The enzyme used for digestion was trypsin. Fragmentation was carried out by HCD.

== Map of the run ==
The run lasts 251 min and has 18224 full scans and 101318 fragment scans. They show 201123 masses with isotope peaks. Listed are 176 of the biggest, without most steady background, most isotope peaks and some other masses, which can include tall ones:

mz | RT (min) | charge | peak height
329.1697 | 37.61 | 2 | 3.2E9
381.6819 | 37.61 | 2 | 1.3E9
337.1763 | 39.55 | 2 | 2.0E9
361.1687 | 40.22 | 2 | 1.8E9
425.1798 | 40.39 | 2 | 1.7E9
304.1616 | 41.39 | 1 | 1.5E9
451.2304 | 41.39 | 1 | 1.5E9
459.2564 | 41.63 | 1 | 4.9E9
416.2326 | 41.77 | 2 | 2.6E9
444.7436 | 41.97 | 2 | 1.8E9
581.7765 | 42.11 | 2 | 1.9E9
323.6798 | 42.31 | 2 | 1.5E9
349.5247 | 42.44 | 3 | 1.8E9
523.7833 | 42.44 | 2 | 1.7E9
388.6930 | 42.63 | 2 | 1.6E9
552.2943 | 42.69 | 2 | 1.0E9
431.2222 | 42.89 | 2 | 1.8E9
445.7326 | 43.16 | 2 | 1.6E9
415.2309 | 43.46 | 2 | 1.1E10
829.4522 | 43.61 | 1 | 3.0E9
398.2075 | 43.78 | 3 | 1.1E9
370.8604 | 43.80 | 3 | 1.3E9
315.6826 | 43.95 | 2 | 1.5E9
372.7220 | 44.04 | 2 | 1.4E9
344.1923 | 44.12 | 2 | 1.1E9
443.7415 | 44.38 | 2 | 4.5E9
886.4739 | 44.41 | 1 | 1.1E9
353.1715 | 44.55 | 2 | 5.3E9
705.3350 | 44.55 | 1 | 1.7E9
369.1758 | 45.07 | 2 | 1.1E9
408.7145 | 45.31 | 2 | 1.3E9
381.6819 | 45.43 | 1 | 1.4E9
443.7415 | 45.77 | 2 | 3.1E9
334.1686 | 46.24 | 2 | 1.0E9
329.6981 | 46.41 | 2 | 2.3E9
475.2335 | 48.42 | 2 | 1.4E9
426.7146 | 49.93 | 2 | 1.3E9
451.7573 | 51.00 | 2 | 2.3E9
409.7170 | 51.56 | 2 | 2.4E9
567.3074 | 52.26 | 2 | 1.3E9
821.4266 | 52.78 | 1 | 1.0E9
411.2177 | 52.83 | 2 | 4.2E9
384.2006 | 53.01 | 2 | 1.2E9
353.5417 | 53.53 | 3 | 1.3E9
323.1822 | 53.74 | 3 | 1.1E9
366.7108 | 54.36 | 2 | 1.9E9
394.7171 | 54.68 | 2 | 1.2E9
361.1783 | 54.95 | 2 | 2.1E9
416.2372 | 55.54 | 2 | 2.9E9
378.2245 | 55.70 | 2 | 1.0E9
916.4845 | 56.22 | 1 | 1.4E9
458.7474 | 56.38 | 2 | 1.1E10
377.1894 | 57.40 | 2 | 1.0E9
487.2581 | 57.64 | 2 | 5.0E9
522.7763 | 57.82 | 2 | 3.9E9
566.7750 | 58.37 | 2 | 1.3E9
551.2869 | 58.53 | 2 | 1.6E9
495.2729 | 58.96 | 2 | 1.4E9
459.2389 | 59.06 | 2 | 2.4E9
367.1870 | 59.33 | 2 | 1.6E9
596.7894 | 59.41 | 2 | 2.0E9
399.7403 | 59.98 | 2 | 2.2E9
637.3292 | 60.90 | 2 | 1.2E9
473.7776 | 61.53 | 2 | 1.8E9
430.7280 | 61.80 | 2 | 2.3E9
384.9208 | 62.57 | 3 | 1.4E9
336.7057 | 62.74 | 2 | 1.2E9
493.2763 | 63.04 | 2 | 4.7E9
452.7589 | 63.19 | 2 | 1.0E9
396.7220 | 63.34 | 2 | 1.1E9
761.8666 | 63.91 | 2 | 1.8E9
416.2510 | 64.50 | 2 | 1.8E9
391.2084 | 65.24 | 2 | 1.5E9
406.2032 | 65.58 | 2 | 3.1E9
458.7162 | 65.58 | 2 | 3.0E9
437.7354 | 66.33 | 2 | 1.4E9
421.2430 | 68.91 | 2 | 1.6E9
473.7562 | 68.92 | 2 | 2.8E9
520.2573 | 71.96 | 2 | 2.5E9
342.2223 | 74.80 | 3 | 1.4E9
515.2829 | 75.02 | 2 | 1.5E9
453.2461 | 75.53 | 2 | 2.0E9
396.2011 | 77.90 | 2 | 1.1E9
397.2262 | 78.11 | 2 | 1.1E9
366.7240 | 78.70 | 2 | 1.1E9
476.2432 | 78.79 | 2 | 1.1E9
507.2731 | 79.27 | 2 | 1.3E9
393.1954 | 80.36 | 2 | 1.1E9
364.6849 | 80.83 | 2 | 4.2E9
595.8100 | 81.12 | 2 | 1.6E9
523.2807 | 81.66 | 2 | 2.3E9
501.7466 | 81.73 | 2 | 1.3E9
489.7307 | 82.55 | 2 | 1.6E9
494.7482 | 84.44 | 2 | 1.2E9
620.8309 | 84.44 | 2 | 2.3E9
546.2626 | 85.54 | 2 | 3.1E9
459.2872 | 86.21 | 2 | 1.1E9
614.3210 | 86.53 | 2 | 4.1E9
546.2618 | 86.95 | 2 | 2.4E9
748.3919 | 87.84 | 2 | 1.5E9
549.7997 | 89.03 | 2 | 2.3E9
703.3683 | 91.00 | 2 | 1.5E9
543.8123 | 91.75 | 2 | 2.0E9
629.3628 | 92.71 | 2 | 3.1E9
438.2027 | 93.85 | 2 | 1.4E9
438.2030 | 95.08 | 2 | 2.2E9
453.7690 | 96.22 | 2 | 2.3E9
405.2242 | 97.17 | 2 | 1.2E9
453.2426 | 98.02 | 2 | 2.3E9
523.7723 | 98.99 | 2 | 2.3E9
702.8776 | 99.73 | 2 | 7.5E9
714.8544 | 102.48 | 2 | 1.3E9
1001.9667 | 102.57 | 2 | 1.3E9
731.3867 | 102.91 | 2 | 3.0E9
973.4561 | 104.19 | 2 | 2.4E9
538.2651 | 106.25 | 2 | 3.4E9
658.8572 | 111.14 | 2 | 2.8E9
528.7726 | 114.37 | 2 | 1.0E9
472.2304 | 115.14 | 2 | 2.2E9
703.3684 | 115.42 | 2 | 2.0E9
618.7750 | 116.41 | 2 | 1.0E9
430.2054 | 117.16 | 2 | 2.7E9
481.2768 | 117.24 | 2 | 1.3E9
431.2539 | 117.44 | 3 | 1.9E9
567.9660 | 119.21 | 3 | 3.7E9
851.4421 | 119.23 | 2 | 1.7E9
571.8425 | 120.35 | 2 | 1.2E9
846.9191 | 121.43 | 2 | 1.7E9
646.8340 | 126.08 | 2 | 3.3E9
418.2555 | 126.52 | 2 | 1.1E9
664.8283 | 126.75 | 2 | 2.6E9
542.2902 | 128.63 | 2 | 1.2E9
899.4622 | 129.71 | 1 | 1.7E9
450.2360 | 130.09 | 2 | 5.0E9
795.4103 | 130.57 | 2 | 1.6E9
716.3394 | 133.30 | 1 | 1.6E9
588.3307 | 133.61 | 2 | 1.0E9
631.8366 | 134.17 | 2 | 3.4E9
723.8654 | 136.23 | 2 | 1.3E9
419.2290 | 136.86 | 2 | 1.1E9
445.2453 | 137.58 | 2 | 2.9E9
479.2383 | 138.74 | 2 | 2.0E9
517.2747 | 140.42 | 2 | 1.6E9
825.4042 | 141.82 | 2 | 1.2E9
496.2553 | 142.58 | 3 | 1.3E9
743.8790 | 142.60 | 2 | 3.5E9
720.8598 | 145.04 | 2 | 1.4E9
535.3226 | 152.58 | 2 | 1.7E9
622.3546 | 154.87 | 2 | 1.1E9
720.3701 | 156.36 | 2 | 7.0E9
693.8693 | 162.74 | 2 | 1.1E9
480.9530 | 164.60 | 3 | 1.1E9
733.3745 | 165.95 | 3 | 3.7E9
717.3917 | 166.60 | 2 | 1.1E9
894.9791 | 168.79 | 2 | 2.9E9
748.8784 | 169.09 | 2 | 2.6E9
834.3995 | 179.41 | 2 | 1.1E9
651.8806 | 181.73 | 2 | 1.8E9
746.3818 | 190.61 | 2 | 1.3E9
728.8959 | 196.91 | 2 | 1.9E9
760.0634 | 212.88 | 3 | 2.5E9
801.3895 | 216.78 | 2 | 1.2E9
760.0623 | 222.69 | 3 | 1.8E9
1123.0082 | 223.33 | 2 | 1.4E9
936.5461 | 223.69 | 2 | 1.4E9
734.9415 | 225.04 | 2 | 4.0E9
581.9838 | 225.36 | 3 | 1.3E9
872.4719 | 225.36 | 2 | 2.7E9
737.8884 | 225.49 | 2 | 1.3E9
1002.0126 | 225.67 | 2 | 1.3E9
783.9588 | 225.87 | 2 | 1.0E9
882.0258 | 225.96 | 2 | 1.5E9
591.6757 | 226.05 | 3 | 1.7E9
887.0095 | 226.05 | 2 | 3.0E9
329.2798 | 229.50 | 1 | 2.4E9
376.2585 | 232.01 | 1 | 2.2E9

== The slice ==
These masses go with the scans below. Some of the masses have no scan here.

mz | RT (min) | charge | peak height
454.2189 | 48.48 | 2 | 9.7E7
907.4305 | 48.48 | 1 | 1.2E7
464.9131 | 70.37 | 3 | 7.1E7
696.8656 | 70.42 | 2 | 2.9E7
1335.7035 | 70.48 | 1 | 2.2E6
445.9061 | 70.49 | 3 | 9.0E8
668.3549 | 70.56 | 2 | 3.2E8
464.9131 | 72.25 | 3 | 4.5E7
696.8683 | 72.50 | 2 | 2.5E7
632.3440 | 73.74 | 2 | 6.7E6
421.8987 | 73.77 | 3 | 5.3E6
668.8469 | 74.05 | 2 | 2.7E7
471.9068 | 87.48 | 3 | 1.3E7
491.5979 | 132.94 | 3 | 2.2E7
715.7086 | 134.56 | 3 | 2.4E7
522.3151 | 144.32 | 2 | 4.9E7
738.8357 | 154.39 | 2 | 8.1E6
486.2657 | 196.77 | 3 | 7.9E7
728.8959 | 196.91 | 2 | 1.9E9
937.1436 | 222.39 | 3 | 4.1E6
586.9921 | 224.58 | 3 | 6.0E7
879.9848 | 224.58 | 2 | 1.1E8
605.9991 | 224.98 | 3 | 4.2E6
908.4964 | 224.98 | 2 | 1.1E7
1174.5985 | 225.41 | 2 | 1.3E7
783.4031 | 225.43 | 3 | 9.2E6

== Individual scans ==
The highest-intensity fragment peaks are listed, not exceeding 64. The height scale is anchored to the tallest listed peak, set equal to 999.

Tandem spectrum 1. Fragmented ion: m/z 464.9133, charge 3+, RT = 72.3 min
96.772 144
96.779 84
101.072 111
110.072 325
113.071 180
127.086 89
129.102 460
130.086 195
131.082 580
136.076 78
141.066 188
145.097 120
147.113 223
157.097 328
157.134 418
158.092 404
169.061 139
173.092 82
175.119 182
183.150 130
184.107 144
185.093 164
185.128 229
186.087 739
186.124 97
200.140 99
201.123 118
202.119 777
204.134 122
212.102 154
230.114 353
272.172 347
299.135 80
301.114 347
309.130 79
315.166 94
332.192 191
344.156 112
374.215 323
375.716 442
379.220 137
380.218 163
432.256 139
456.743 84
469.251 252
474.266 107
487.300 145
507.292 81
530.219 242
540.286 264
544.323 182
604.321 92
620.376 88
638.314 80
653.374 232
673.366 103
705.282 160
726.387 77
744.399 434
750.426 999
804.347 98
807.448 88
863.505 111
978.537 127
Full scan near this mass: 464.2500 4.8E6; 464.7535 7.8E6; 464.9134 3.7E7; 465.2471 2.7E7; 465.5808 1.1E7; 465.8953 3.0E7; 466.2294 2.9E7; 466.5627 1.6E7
Best candidate: (+57.02)-TANADLPLAHGQK
Certainty: favoured
Fragment ions:
101.07	immonium Q
110.07	immonium H
129.10	y1-H2O+
130.09	y1-NH3+
131.08	a1+
147.11	y1+
157.13	internal LA-CO
158.09	internal AN-CO
185.13	internal LA
186.09	internal AN
202.12	a2+
212.10	b2-H2O+
230.11	b2+
301.11	internal NAD
315.17	y3-NH3+
332.19	y3+
344.16	b3+
375.72	y7++
432.26	y8++
469.25	y4+
530.22	b5+
540.29	y5+
604.32	internal PLAHGQ
653.37	y6+
750.43	y7+
863.51	y8+
978.54	y9+

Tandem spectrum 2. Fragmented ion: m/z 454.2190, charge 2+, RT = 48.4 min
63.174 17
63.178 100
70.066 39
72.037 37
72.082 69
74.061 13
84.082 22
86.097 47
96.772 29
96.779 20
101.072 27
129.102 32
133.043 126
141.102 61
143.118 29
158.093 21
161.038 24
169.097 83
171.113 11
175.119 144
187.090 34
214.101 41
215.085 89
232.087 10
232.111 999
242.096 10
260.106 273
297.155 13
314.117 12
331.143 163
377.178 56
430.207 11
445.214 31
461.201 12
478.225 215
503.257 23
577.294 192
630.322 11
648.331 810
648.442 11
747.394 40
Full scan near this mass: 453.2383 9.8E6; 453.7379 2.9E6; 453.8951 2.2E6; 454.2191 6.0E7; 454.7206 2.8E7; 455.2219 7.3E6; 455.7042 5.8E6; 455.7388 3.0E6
Best candidate: C(+57.02)VAVTSDR
Certainty: secure
Fragment ions:
72.08	immonium V
74.06	immonium T
133.04	a1+
143.12	internal VA-CO
158.09	y1-NH3+
171.11	internal VA
175.12	y1+
232.11	a2+
242.10	b2-H2O+
260.11	b2+
331.14	b3+
377.18	y3+
445.21	parent-H2O++
461.20	y4-NH3+
478.23	y4+
577.29	y5+
630.32	y6-H2O+
648.33	y6+
747.39	y7+

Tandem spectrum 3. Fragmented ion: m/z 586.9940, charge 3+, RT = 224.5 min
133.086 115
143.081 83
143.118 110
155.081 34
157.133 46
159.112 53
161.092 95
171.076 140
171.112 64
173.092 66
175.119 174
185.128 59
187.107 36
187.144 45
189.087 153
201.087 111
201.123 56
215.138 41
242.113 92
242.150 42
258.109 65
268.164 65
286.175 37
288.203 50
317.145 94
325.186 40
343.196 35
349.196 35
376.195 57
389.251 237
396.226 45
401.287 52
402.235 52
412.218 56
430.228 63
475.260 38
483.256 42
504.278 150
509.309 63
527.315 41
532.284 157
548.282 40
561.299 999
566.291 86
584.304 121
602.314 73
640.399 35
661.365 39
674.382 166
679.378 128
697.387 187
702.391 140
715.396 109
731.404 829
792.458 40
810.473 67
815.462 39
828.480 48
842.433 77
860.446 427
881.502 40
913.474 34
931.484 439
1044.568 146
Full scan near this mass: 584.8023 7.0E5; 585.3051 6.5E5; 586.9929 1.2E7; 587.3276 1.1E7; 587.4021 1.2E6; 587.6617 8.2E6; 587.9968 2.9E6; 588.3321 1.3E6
Best candidate: STAGIATLLAEGLGDTIR
Certainty: secure
Fragment ions:
143.12	internal GI-CO
155.08	internal TA-H2O
157.13	internal IA-CO
161.09	a2+
171.08	b2-H2O+
171.11	internal GI
173.09	internal TA
175.12	y1+
185.13	internal IA
187.14	internal TL-CO
189.09	b2+
201.09	internal AE
215.14	internal TL
242.11	b3-H2O+
242.15	internal AGI
258.11	internal AEG
268.16	internal IAT-H2O
286.18	internal IAT
288.20	y2+
317.15	b4+
343.20	internal TAGI
389.25	y3+
402.24	a5+
412.22	b5-H2O+
430.23	b5+
483.26	b6-H2O+
504.28	y4+
561.30	y5+
584.30	b7-H2O+
602.31	b7+
674.38	y6+
697.39	b8-H2O+
715.40	b8+
731.40	y7+
810.47	b9-H2O+
828.48	b9+
842.43	y8-H2O+
860.45	y8+
881.50	b10-H2O+
913.47	y9-H2O+
931.48	y9+
1044.57	y10+

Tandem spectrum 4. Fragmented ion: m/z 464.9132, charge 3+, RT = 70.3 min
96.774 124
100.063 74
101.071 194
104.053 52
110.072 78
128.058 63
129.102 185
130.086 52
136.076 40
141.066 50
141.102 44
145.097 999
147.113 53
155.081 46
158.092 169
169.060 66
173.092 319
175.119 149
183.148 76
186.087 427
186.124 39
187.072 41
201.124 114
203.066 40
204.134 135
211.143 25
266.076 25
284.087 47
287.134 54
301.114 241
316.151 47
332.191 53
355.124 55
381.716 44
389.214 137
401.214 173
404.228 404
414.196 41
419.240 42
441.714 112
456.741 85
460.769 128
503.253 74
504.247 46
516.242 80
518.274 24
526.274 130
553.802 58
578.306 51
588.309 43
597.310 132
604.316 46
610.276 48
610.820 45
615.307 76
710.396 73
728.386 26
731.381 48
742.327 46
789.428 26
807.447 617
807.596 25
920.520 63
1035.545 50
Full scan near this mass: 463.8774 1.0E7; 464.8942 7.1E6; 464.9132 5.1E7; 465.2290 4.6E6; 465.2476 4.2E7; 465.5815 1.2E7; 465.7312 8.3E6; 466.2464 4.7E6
Best candidate: TANADLPLAH(+57.02)GQK
Certainty: uncertain
Fragment ions:
101.07	immonium Q
110.07	immonium H
129.10	y1-H2O+
130.09	y1-NH3+
145.10	a2+
147.11	y1+
155.08	b2-H2O+
158.09	internal AN-CO
173.09	b2+
183.15	internal LP-CO
186.09	internal AN
187.07	internal AD
211.14	internal LP
287.13	b3+
301.11	internal NAD
332.19	y3+
404.23	y7++
414.20	internal NADL
460.77	y8++
518.27	y9++
526.27	y4+
553.80	y10++
597.31	y5+
610.82	y11++
615.31	b12-NH3++
710.40	y6+
807.45	y7+
920.52	y8+
1035.55	y9+

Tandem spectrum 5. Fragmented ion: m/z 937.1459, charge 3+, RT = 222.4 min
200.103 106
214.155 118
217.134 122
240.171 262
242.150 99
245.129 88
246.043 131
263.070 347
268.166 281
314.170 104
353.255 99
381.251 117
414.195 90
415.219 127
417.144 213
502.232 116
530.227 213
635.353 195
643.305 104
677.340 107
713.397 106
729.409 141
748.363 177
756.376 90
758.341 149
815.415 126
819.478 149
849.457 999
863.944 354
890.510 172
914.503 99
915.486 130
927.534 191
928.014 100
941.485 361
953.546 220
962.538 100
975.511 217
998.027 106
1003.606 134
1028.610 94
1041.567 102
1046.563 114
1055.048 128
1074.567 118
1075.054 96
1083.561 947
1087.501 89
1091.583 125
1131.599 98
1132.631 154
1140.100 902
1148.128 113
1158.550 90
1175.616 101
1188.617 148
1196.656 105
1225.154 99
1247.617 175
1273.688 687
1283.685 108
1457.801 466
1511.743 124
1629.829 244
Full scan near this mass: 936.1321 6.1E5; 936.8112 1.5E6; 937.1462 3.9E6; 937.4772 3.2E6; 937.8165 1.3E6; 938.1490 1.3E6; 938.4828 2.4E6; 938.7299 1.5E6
Best candidate: DMPGIIGQ(+0.98)LGSLLGEHNVNIASMQVGR via the M+2 peak
Certainty: favoured
Not ruled out: DMPGIIGQLGSLLGEHNVNIASMQVGR via the M+3 peak - outside chance
Deamidation and a 13C precursor both add about 1 Da.
Fragment ions for the leading candidate:
677.34	y6+
756.38	y14++
941.49	y18++
975.51	y9+
998.03	y19++
1074.57	y10+
1188.62	y11+
1511.74	y14+

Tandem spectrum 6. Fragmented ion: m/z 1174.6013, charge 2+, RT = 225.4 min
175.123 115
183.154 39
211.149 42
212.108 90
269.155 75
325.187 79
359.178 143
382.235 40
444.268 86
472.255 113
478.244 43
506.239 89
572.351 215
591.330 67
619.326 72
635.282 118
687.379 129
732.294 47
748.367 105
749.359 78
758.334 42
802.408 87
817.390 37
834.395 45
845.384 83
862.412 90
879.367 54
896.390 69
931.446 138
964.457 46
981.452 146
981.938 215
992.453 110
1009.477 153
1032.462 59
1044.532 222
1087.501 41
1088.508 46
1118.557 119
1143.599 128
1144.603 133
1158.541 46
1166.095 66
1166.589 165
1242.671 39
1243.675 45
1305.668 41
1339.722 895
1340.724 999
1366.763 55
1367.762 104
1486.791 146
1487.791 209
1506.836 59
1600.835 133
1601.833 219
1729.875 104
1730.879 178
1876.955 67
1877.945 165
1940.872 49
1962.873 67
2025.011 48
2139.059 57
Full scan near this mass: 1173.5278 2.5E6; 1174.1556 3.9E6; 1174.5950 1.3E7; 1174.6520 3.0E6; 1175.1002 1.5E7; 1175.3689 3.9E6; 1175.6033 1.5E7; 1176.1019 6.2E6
Best candidate: LPNFFENFPVVLQ(+0.98)DDQGIVR
Certainty: secure
Fragment ions:
325.19	b3+
472.26	b4+
506.24	internal PNFF
572.35	y5+
591.33	a5+
619.33	b5+
635.28	internal PNFFE
687.38	y6+
748.37	b6+
802.41	y7+
845.38	b7-NH3+
862.41	b7+
931.45	y8+
992.45	b8-NH3+
1009.48	b8+
1044.53	y9+
1143.60	y10+
1144.60	y10+ M+1
1166.10	parent-NH3++
1166.59	parent-NH3++ M+1
1242.67	y11+
1243.68	y11+ M+1
1339.72	y12+
1340.72	y12+ M+1
1486.79	y13+
1487.79	y13+ M+1
1600.84	y14+
1601.83	y14+ M+1
1729.88	y15+
1730.88	y15+ M+1
1876.96	y16+

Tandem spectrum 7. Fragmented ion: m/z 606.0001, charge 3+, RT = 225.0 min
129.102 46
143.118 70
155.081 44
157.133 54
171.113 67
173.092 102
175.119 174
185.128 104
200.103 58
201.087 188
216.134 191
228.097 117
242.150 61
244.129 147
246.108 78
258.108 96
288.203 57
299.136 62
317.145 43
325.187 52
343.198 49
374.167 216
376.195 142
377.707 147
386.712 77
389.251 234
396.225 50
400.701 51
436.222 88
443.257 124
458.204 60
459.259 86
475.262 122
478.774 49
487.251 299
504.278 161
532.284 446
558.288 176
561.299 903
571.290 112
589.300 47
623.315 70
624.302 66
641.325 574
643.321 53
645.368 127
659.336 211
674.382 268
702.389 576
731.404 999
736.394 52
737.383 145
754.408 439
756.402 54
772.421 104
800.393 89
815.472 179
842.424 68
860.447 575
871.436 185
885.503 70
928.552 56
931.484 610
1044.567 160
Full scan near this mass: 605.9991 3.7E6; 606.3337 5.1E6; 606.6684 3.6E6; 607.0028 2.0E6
Compared with scan 3, this peptide measures about 57.02 Da heavier. Recurring here: that scan's y3+, y4+, y5+, y6+, y7+, y8+, y9+ and y10+. Moved by the same mass: scan 3's b2+ to 246.11, b4+ to 374.17, b5+ to 487.25, b7+ to 659.34, b8+ to 772.42.
Best candidate: (+57.02)-STAGIATLLAEGLGDTIR
Certainty: uncertain
Fragment ions:
143.12	internal GI-CO
155.08	internal TA-H2O
157.13	internal IA-CO
171.11	internal GI
173.09	internal TA
175.12	y1+
185.13	internal IA
201.09	internal AE
228.10	b2-H2O+
242.15	internal AGI
244.13	y4-NH3++
246.11	b2+
258.11	internal AEG
288.20	y2+
299.14	b3-H2O+
317.15	b3+
343.20	internal TAGI
374.17	b4+
389.25	y3+
459.26	a5+
487.25	b5+
504.28	y4+
558.29	b6+
561.30	y5+
641.33	b7-H2O+
659.34	b7+
674.38	y6+
731.40	y7+
754.41	b8-H2O+
772.42	b8+
860.45	y8+
885.50	b9+
931.48	y9+
1044.57	y10+

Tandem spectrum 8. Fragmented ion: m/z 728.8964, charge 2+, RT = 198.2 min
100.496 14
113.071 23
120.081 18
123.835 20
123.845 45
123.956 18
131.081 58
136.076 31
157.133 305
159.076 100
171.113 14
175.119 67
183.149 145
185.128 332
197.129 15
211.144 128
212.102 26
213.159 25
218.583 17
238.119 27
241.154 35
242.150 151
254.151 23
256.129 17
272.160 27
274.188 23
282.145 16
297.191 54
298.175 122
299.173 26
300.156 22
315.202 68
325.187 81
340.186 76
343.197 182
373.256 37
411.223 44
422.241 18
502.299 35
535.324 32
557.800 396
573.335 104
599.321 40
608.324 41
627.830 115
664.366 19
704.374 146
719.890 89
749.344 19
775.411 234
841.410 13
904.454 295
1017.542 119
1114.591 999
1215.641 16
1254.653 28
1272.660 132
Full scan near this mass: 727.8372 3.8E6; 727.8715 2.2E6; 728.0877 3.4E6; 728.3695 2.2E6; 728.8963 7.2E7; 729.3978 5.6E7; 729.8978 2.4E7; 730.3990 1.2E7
Best candidate: unidentified

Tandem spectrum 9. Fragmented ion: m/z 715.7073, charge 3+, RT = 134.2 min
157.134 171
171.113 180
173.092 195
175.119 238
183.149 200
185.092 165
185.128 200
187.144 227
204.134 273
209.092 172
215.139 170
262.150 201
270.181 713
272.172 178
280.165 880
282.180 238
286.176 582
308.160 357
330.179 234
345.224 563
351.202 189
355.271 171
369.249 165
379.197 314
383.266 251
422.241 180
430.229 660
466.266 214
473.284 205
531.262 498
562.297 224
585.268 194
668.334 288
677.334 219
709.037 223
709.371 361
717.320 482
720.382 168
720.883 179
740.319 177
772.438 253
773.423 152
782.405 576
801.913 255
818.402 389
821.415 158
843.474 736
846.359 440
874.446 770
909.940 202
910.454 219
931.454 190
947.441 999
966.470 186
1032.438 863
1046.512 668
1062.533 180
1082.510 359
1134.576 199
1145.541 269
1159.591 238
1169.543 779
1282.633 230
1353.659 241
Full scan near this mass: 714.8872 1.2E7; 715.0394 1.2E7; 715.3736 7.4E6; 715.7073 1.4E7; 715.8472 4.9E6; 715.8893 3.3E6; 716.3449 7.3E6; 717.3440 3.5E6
Best candidate: QPVAPSPIAITGDEVHTPEGK via the M+2 peak
Certainty: probable
Fragment ions:
204.13	y2+
209.09	b2-NH3+
282.18	internal PIA
286.18	internal AIT
308.16	b3-NH3+
379.20	b4-NH3+
430.23	y4+
466.27	internal PSPIA
562.30	b6-H2O+
585.27	y11++
668.33	y6+
677.33	y13++
709.04	parent-H2O+++
709.37	parent-NH3+++
772.44	b8-H2O+
773.42	b8-NH3+
782.41	y15++
843.47	b9-H2O+
874.45	y17++
1169.54	y11+
1282.63	y12+
1353.66	y13+

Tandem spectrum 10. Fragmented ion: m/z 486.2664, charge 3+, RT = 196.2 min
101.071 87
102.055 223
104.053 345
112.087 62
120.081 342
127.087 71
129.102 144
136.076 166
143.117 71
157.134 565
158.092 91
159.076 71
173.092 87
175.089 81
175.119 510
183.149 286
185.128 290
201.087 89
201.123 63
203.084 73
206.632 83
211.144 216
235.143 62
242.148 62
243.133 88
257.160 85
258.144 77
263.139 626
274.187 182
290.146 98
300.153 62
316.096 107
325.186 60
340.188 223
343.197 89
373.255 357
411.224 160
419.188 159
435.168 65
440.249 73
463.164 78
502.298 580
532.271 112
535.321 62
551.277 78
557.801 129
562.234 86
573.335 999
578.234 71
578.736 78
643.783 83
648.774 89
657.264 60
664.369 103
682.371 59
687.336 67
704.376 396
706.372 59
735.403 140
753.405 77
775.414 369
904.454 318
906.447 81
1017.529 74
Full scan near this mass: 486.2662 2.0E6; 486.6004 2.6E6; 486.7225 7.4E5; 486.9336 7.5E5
Best candidate: none found

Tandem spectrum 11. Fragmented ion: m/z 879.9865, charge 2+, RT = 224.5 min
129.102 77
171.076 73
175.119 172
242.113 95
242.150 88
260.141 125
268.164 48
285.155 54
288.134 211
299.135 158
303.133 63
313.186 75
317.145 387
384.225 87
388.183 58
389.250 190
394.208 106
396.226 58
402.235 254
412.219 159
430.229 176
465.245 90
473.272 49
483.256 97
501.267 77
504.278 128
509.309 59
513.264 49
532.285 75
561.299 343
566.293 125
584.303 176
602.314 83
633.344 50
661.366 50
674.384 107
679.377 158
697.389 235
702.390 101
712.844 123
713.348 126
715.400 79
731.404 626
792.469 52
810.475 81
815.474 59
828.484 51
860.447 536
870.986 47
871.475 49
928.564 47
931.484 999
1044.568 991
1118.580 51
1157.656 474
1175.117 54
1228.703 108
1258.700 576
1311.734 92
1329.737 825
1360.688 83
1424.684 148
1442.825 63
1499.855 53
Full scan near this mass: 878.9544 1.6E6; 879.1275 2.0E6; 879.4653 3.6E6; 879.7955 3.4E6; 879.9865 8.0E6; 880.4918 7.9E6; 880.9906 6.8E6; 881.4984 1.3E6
The same neutral mass as scan 3, at another charge and at about the same time. Shared peaks include that scan's y3+, y4+, y5+, y6+, y7+, y8+, y9+ and y10+.
Best candidate: STAGIATLLAEGLGDTIR
Certainty: secure
Fragment ions:
171.08	b2-H2O+
175.12	y1+
242.11	b3-H2O+
242.15	internal AGI
299.14	b4-H2O+
313.19	internal AGIA
317.15	b4+
389.25	y3+
402.24	a5+
412.22	b5-H2O+
430.23	b5+
473.27	a6+
483.26	b6-H2O+
501.27	b6+
504.28	y4+
561.30	y5+
584.30	b7-H2O+
602.31	b7+
674.38	y6+
697.39	b8-H2O+
715.40	b8+
731.40	y7+
810.48	b9-H2O+
828.48	b9+
860.45	y8+
870.99	parent-H2O++
871.48	parent-NH3++
931.48	y9+
1044.57	y10+
1157.66	y11+
1258.70	y12+
1311.73	y13-H2O+
1329.74	y13+
1442.83	y14+
1499.86	y15+

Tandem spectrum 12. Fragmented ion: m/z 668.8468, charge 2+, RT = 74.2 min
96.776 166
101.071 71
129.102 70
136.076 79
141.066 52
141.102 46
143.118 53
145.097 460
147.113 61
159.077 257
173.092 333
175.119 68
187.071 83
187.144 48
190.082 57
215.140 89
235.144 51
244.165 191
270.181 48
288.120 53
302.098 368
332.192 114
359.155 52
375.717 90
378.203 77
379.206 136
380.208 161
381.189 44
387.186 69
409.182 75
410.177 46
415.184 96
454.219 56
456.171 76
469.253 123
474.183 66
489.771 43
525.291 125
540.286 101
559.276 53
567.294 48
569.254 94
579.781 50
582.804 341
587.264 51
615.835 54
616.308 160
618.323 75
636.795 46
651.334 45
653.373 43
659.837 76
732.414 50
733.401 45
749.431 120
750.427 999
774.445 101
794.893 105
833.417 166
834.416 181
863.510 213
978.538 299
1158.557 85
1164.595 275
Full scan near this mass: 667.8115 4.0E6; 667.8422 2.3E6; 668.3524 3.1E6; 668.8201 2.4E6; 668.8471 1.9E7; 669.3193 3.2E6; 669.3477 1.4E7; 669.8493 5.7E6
Best candidate: TAN(+0.98)ADLPLAHGQK
Certainty: secure
Fragment ions:
101.07	immonium Q
129.10	y1-H2O+
145.10	a2+
147.11	y1+
159.08	internal AN(+0.98)-CO
173.09	b2+
187.07	internal AN(+0.98)
288.12	b3+
302.10	internal N(+0.98)AD
332.19	y3+
359.16	b4+
375.72	y7++
379.21	internal LAHG
415.18	internal N(+0.98)ADL
456.17	b5-H2O+
469.25	y4+
474.18	b5+
489.77	y9++
525.29	y10++
540.29	y5+
559.28	a6+
569.25	b6-H2O+
582.80	y11++
587.26	b6+
618.32	y12++
653.37	y6+
659.84	parent-H2O++
733.40	y7-NH3+
750.43	y7+
863.51	y8+
978.54	y9+
1164.60	y11+

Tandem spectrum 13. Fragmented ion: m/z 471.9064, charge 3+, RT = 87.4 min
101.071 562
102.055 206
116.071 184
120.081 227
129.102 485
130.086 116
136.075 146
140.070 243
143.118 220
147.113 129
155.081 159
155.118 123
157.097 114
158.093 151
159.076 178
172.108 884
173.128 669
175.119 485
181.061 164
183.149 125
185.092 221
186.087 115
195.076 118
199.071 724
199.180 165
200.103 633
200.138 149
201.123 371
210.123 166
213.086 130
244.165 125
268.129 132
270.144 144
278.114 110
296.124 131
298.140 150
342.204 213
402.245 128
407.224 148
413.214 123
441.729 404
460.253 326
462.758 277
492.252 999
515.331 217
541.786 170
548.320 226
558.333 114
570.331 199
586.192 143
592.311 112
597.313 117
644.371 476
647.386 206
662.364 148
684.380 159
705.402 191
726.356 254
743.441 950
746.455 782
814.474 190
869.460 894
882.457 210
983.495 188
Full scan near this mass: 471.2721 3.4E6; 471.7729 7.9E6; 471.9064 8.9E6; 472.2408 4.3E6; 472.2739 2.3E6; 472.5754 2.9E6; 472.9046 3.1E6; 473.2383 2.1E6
Best candidate: ETTVTGVEM(+15.99)FRK
Certainty: secure
Fragment ions:
102.06	a1+
120.08	immonium F
129.10	y1-H2O+
130.09	y1-NH3+
147.11	y1+
213.09	b2-H2O+
413.21	y6++
441.73	y7++
460.25	y8-CH4SO++
492.25	y8++
541.79	y9++
592.31	y10++
597.31	y4+
662.36	y5-CH4SO+
726.36	y5+
882.46	y7+
983.50	y8+

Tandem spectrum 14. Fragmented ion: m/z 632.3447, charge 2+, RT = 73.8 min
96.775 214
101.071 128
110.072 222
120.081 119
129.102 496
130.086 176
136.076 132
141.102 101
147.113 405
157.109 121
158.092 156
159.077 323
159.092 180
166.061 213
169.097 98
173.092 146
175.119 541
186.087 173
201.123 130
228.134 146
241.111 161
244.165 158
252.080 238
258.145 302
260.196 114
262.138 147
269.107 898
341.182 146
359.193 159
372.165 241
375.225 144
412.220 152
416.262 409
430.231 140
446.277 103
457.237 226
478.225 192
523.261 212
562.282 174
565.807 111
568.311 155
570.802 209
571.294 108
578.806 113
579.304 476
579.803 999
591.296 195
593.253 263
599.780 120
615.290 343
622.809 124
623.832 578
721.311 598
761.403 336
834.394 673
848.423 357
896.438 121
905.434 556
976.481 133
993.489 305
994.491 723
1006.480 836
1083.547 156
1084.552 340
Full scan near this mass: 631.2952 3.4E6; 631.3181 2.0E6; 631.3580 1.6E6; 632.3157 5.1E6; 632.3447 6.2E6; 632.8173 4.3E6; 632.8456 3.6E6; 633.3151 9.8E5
Best candidate: RAYITQDQIR
Certainty: probable
Fragment ions:
101.07	immonium Q
136.08	immonium Y
157.11	y1-H2O+
158.09	y1-NH3+
175.12	y1+
416.26	y3+
623.83	parent-NH3++
848.42	b7+
976.48	b8+

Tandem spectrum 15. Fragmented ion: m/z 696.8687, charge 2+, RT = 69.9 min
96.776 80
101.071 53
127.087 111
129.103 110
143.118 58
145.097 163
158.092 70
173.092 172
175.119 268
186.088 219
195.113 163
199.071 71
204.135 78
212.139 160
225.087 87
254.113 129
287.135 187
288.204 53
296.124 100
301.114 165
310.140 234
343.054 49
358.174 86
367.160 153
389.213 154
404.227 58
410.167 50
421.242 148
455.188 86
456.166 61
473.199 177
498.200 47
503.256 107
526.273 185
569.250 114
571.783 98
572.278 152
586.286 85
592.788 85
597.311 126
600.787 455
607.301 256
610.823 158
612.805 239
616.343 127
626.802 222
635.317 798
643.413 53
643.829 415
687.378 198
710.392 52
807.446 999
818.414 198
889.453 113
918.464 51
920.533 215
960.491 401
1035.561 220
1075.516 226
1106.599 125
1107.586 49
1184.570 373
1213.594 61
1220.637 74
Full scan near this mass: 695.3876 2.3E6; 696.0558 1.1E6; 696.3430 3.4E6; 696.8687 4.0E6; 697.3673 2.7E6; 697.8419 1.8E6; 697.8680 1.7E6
Best candidate: no confident match

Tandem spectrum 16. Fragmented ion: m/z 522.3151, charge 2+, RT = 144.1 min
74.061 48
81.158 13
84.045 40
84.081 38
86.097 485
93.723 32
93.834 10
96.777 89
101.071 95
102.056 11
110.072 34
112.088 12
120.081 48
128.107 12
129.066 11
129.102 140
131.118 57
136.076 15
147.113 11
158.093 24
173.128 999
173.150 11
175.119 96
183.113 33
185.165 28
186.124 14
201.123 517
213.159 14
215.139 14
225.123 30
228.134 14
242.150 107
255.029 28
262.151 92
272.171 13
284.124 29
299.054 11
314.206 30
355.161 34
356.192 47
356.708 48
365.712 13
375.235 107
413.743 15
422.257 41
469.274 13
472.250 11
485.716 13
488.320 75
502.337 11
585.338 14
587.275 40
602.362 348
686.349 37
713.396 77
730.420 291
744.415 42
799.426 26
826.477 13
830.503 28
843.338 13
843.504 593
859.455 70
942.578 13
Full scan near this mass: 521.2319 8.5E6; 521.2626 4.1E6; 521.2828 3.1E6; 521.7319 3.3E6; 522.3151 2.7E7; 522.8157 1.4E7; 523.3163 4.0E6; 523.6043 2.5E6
Best candidate: TVLQNLISR
Certainty: secure
Fragment ions:
74.06	a1+
84.05	immonium Q-NH3
86.10	immonium L/I
101.07	immonium Q
112.09	immonium R-NH3
158.09	y1-NH3+
173.13	a2+
175.12	y1+
183.11	b2-H2O+
185.17	internal VL-CO
201.12	b2+
213.16	internal VL
228.13	internal NL
242.15	internal LQ
262.15	y2+
314.21	b3+
356.19	internal LQN
356.71	y6-H2O++
365.71	y6++
375.24	y3+
413.74	y7-NH3++
422.26	y7++
469.27	internal LQNL
488.32	y4+
585.34	y5-NH3+
602.36	y5+
713.40	y6-NH3+
730.42	y6+
826.48	y7-NH3+
843.50	y7+
942.58	y8+

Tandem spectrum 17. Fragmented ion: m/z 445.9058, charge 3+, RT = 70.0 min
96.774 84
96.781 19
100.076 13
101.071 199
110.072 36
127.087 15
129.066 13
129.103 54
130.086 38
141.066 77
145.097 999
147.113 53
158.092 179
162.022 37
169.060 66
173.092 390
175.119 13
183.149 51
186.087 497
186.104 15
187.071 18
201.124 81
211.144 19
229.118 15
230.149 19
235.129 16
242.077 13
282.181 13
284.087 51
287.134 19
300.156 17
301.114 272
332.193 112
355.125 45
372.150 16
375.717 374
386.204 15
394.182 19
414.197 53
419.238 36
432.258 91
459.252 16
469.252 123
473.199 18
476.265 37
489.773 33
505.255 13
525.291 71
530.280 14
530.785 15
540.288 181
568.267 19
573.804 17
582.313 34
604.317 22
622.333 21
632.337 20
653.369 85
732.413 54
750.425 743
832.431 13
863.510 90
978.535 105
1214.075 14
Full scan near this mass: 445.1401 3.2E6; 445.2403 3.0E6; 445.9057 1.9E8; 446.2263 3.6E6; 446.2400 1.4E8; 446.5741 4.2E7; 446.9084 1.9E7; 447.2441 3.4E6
Relative to scan 12, the neutral mass is about 0.98 Da lighter. The peaks in common include that scan's y5+, y6+, y7+, y7++, y8+, y9+, y9++ and y10++. Shifted by that mass, divided by the ion's charge: that scan's b3+ to 287.13, b5+ to 473.20, y11++ to 582.31.
Best candidate: TANADLPLAHGQK
Certainty: secure
Fragment ions:
101.07	immonium Q
110.07	immonium H
129.10	y1-H2O+
130.09	y1-NH3+
145.10	a2+
147.11	y1+
158.09	internal AN-CO
173.09	b2+
183.15	internal LP-CO
186.09	internal AN
187.07	internal AD
201.12	internal DL-CO
211.14	internal LP
229.12	internal DL
235.13	y4++
282.18	internal PLA
287.13	b3+
300.16	internal ADL
301.11	internal NAD
332.19	y3+
372.15	internal ANAD
375.72	y7++
394.18	internal AHGQ
414.20	internal NADL
419.24	internal PLAH
432.26	y8++
469.25	y4+
473.20	b5+
476.27	internal PLAHG
489.77	y9++
525.29	y10++
540.29	y5+
568.27	b6-H2O+
573.80	y11-NH3++
582.31	y11++
604.32	internal PLAHGQ
653.37	y6+
750.43	y7+
863.51	y8+
978.54	y9+

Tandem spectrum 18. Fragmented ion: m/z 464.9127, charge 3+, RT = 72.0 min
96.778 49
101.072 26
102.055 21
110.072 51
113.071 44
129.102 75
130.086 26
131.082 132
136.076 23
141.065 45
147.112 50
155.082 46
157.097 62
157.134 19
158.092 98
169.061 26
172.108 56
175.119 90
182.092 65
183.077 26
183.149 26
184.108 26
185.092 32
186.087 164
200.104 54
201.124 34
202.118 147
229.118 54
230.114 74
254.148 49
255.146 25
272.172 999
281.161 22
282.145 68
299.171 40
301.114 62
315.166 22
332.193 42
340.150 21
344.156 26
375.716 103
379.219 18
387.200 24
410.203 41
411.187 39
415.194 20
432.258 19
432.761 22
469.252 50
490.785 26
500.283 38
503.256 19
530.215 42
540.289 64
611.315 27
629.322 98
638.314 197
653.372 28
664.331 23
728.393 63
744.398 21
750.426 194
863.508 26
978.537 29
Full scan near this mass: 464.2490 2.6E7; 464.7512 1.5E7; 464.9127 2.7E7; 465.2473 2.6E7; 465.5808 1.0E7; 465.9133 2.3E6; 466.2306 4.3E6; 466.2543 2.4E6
Relative to scan 17, this peptide measures about 57.02 Da heavier. The peaks in common include that scan's y4+, y5+, y6+, y7+, y7++, y8+, y8++ and y9+. Shifted by that mass: that scan's b2+ to 230.11, b3+ to 344.16, b5+ to 530.22.
Best candidate: (+57.02)-TANADLPLAHGQK
Certainty: favoured
Fragment ions:
101.07	immonium Q
110.07	immonium H
129.10	y1-H2O+
130.09	y1-NH3+
131.08	a1+
147.11	y1+
202.12	a2+
230.11	b2+
301.11	internal NAD
315.17	y3-NH3+
332.19	y3+
344.16	b3+
375.72	y7++
387.20	a4+
415.19	b4+
432.26	y8++
469.25	y4+
530.22	b5+
540.29	y5+
653.37	y6+
750.43	y7+
863.51	y8+
978.54	y9+

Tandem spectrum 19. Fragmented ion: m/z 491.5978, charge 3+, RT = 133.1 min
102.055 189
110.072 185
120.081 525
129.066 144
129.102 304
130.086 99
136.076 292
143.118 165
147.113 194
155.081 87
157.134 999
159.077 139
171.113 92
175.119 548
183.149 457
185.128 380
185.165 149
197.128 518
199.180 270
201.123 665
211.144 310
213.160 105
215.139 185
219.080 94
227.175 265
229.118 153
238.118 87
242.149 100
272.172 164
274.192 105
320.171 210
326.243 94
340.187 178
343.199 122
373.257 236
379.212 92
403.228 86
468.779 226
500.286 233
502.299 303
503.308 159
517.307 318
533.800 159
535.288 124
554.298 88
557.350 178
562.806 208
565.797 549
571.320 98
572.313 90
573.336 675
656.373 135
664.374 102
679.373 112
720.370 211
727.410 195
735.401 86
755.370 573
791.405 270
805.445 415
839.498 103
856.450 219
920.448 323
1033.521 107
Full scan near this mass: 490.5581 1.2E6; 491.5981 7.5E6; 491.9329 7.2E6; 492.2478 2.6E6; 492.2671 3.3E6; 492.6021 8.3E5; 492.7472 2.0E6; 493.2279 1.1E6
Best candidate: none found

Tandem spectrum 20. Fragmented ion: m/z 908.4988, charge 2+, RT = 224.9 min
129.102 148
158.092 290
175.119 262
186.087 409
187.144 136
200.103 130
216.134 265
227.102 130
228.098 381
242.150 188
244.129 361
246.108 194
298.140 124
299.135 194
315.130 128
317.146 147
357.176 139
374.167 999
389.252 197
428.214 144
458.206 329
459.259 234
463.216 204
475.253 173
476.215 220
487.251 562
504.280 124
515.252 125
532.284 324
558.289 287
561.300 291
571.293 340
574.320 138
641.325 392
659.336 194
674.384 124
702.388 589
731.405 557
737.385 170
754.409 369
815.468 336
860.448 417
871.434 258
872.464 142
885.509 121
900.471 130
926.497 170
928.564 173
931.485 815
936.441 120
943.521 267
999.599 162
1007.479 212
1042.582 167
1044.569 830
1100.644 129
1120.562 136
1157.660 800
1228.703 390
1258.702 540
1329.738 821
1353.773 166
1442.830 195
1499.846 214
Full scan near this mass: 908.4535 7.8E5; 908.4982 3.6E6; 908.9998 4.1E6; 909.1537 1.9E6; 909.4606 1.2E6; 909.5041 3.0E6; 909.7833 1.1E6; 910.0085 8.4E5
Compared with scan 3, the neutral mass is about 57.02 Da heavier. Recurring here: scan 3's y3+, y4+, y5+, y6+, y7+, y8+, y9+ and y10+. Moved by the same mass: that scan's b2+ to 246.11, b4+ to 374.17, b5+ to 487.25, b7+ to 659.34, b9+ to 885.51.
Best candidate: (+57.02)-STAGIATLLAEGLGDTIR
Certainty: favoured
Fragment ions:
158.09	y1-NH3+
175.12	y1+
228.10	b2-H2O+
242.15	internal AGI
246.11	b2+
299.14	b3-H2O+
317.15	b3+
357.18	internal EGLG
374.17	b4+
389.25	y3+
459.26	a5+
487.25	b5+
504.28	y4+
558.29	b6+
561.30	y5+
641.33	b7-H2O+
659.34	b7+
674.38	y6+
731.41	y7+
754.41	b8-H2O+
860.45	y8+
885.51	b9+
931.49	y9+
1044.57	y10+
1157.66	y11+
1258.70	y12+
1329.74	y13+
1442.83	y14+
1499.85	y15+

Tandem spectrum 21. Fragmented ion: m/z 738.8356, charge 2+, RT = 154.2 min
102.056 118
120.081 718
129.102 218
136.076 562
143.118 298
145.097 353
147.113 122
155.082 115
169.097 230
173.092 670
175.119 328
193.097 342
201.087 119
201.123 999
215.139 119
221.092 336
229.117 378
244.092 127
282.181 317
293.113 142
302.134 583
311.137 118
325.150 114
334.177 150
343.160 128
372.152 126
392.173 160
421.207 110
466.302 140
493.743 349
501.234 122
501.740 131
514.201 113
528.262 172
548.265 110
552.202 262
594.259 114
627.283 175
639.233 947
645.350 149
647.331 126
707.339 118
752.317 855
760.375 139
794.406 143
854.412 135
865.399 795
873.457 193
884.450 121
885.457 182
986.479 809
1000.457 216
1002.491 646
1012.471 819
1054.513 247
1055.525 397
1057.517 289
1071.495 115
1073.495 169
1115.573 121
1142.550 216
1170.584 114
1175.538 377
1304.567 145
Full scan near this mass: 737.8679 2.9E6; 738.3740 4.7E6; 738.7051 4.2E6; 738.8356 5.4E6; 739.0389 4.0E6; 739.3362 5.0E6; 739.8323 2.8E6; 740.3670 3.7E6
Best candidate: TAEYFLLSC(+57.02)GC(+57.02)R
Certainty: secure
Fragment ions:
102.06	immonium E
120.08	immonium F
136.08	immonium Y
145.10	a2+
155.08	b2-H2O+
173.09	b2+
175.12	y1+
201.09	internal AE
201.12	internal LS
293.11	internal EY
302.13	b3+
311.14	internal YF
392.17	y3+
552.20	y4+
594.26	b5-H2O+
639.23	y5+
707.34	b6-H2O+
752.32	y6+
865.40	y7+
1012.47	y8+
1175.54	y9+
1304.57	y10+

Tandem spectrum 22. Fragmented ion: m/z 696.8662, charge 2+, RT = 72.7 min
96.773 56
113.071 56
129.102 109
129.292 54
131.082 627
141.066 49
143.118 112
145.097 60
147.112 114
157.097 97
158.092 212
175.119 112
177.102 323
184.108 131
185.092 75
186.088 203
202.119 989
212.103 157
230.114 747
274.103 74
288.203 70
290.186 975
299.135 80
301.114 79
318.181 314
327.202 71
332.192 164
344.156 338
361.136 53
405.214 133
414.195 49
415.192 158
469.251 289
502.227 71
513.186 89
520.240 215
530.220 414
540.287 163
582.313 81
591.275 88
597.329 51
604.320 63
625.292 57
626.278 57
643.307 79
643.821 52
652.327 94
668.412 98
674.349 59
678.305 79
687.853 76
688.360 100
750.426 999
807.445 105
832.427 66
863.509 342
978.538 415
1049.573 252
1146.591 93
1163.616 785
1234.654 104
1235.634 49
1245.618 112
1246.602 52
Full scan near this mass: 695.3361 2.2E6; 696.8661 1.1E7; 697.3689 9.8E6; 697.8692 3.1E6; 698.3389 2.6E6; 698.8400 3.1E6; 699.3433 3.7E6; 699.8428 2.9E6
Best candidate: (+57.02)-TANADLPLAHGQK
Certainty: uncertain
Fragment ions:
129.10	y1-H2O+
131.08	a1+
147.11	y1+
158.09	internal AN-CO
186.09	internal AN
202.12	a2+
212.10	b2-H2O+
230.11	b2+
301.11	internal NAD
332.19	y3+
344.16	b3+
414.20	internal NADL
415.19	b4+
469.25	y4+
502.23	a5+
530.22	b5+
540.29	y5+
582.31	y11++
604.32	internal PLAHGQ
625.29	b6-H2O+
626.28	b6-NH3+
643.31	b6+
687.85	parent-H2O++
688.36	parent-H2O++ M+1
750.43	y7+
863.51	y8+
978.54	y9+
1049.57	y10+
1146.59	y11-NH3+
1163.62	y11+
1234.65	y12+

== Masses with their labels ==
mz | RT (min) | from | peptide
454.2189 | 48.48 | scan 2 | C(+57.02)VAVTSDR
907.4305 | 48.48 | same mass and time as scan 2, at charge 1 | C(+57.02)VAVTSDR
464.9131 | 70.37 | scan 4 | TANADLPLAH(+57.02)GQK (only a guess)
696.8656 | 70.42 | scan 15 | unknown
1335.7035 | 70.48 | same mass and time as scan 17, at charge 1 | TANADLPLAHGQK
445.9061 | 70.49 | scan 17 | TANADLPLAHGQK
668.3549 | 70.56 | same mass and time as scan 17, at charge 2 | TANADLPLAHGQK
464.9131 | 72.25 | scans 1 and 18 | (+57.02)-TANADLPLAHGQK (uncertain)
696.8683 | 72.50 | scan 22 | (+57.02)-TANADLPLAHGQK (only a guess)
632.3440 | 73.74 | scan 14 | RAYITQDQIR
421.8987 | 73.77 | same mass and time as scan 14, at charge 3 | RAYITQDQIR
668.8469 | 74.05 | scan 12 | TAN(+0.98)ADLPLAHGQK
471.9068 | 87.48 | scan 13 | ETTVTGVEM(+15.99)FRK
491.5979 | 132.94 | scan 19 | unknown
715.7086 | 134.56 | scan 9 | QPVAPSPIAITGDEVHTPEGK via the M+2 peak
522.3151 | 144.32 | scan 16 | TVLQNLISR
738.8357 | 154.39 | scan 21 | TAEYFLLSC(+57.02)GC(+57.02)R
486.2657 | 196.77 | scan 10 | unknown
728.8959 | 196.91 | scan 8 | unknown
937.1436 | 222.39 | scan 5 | DMPGIIGQ(+0.98)LGSLLGEHNVNIASMQVGR via the M+2 peak (uncertain)
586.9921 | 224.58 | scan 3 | STAGIATLLAEGLGDTIR
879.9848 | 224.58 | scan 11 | STAGIATLLAEGLGDTIR
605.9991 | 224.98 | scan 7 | (+57.02)-STAGIATLLAEGLGDTIR (uncertain)
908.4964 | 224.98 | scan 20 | (+57.02)-STAGIATLLAEGLGDTIR (uncertain)
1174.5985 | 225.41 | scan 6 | LPNFFENFPVVLQ(+0.98)DDQGIVR
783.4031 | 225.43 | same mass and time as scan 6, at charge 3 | LPNFFENFPVVLQ(+0.98)DDQGIVR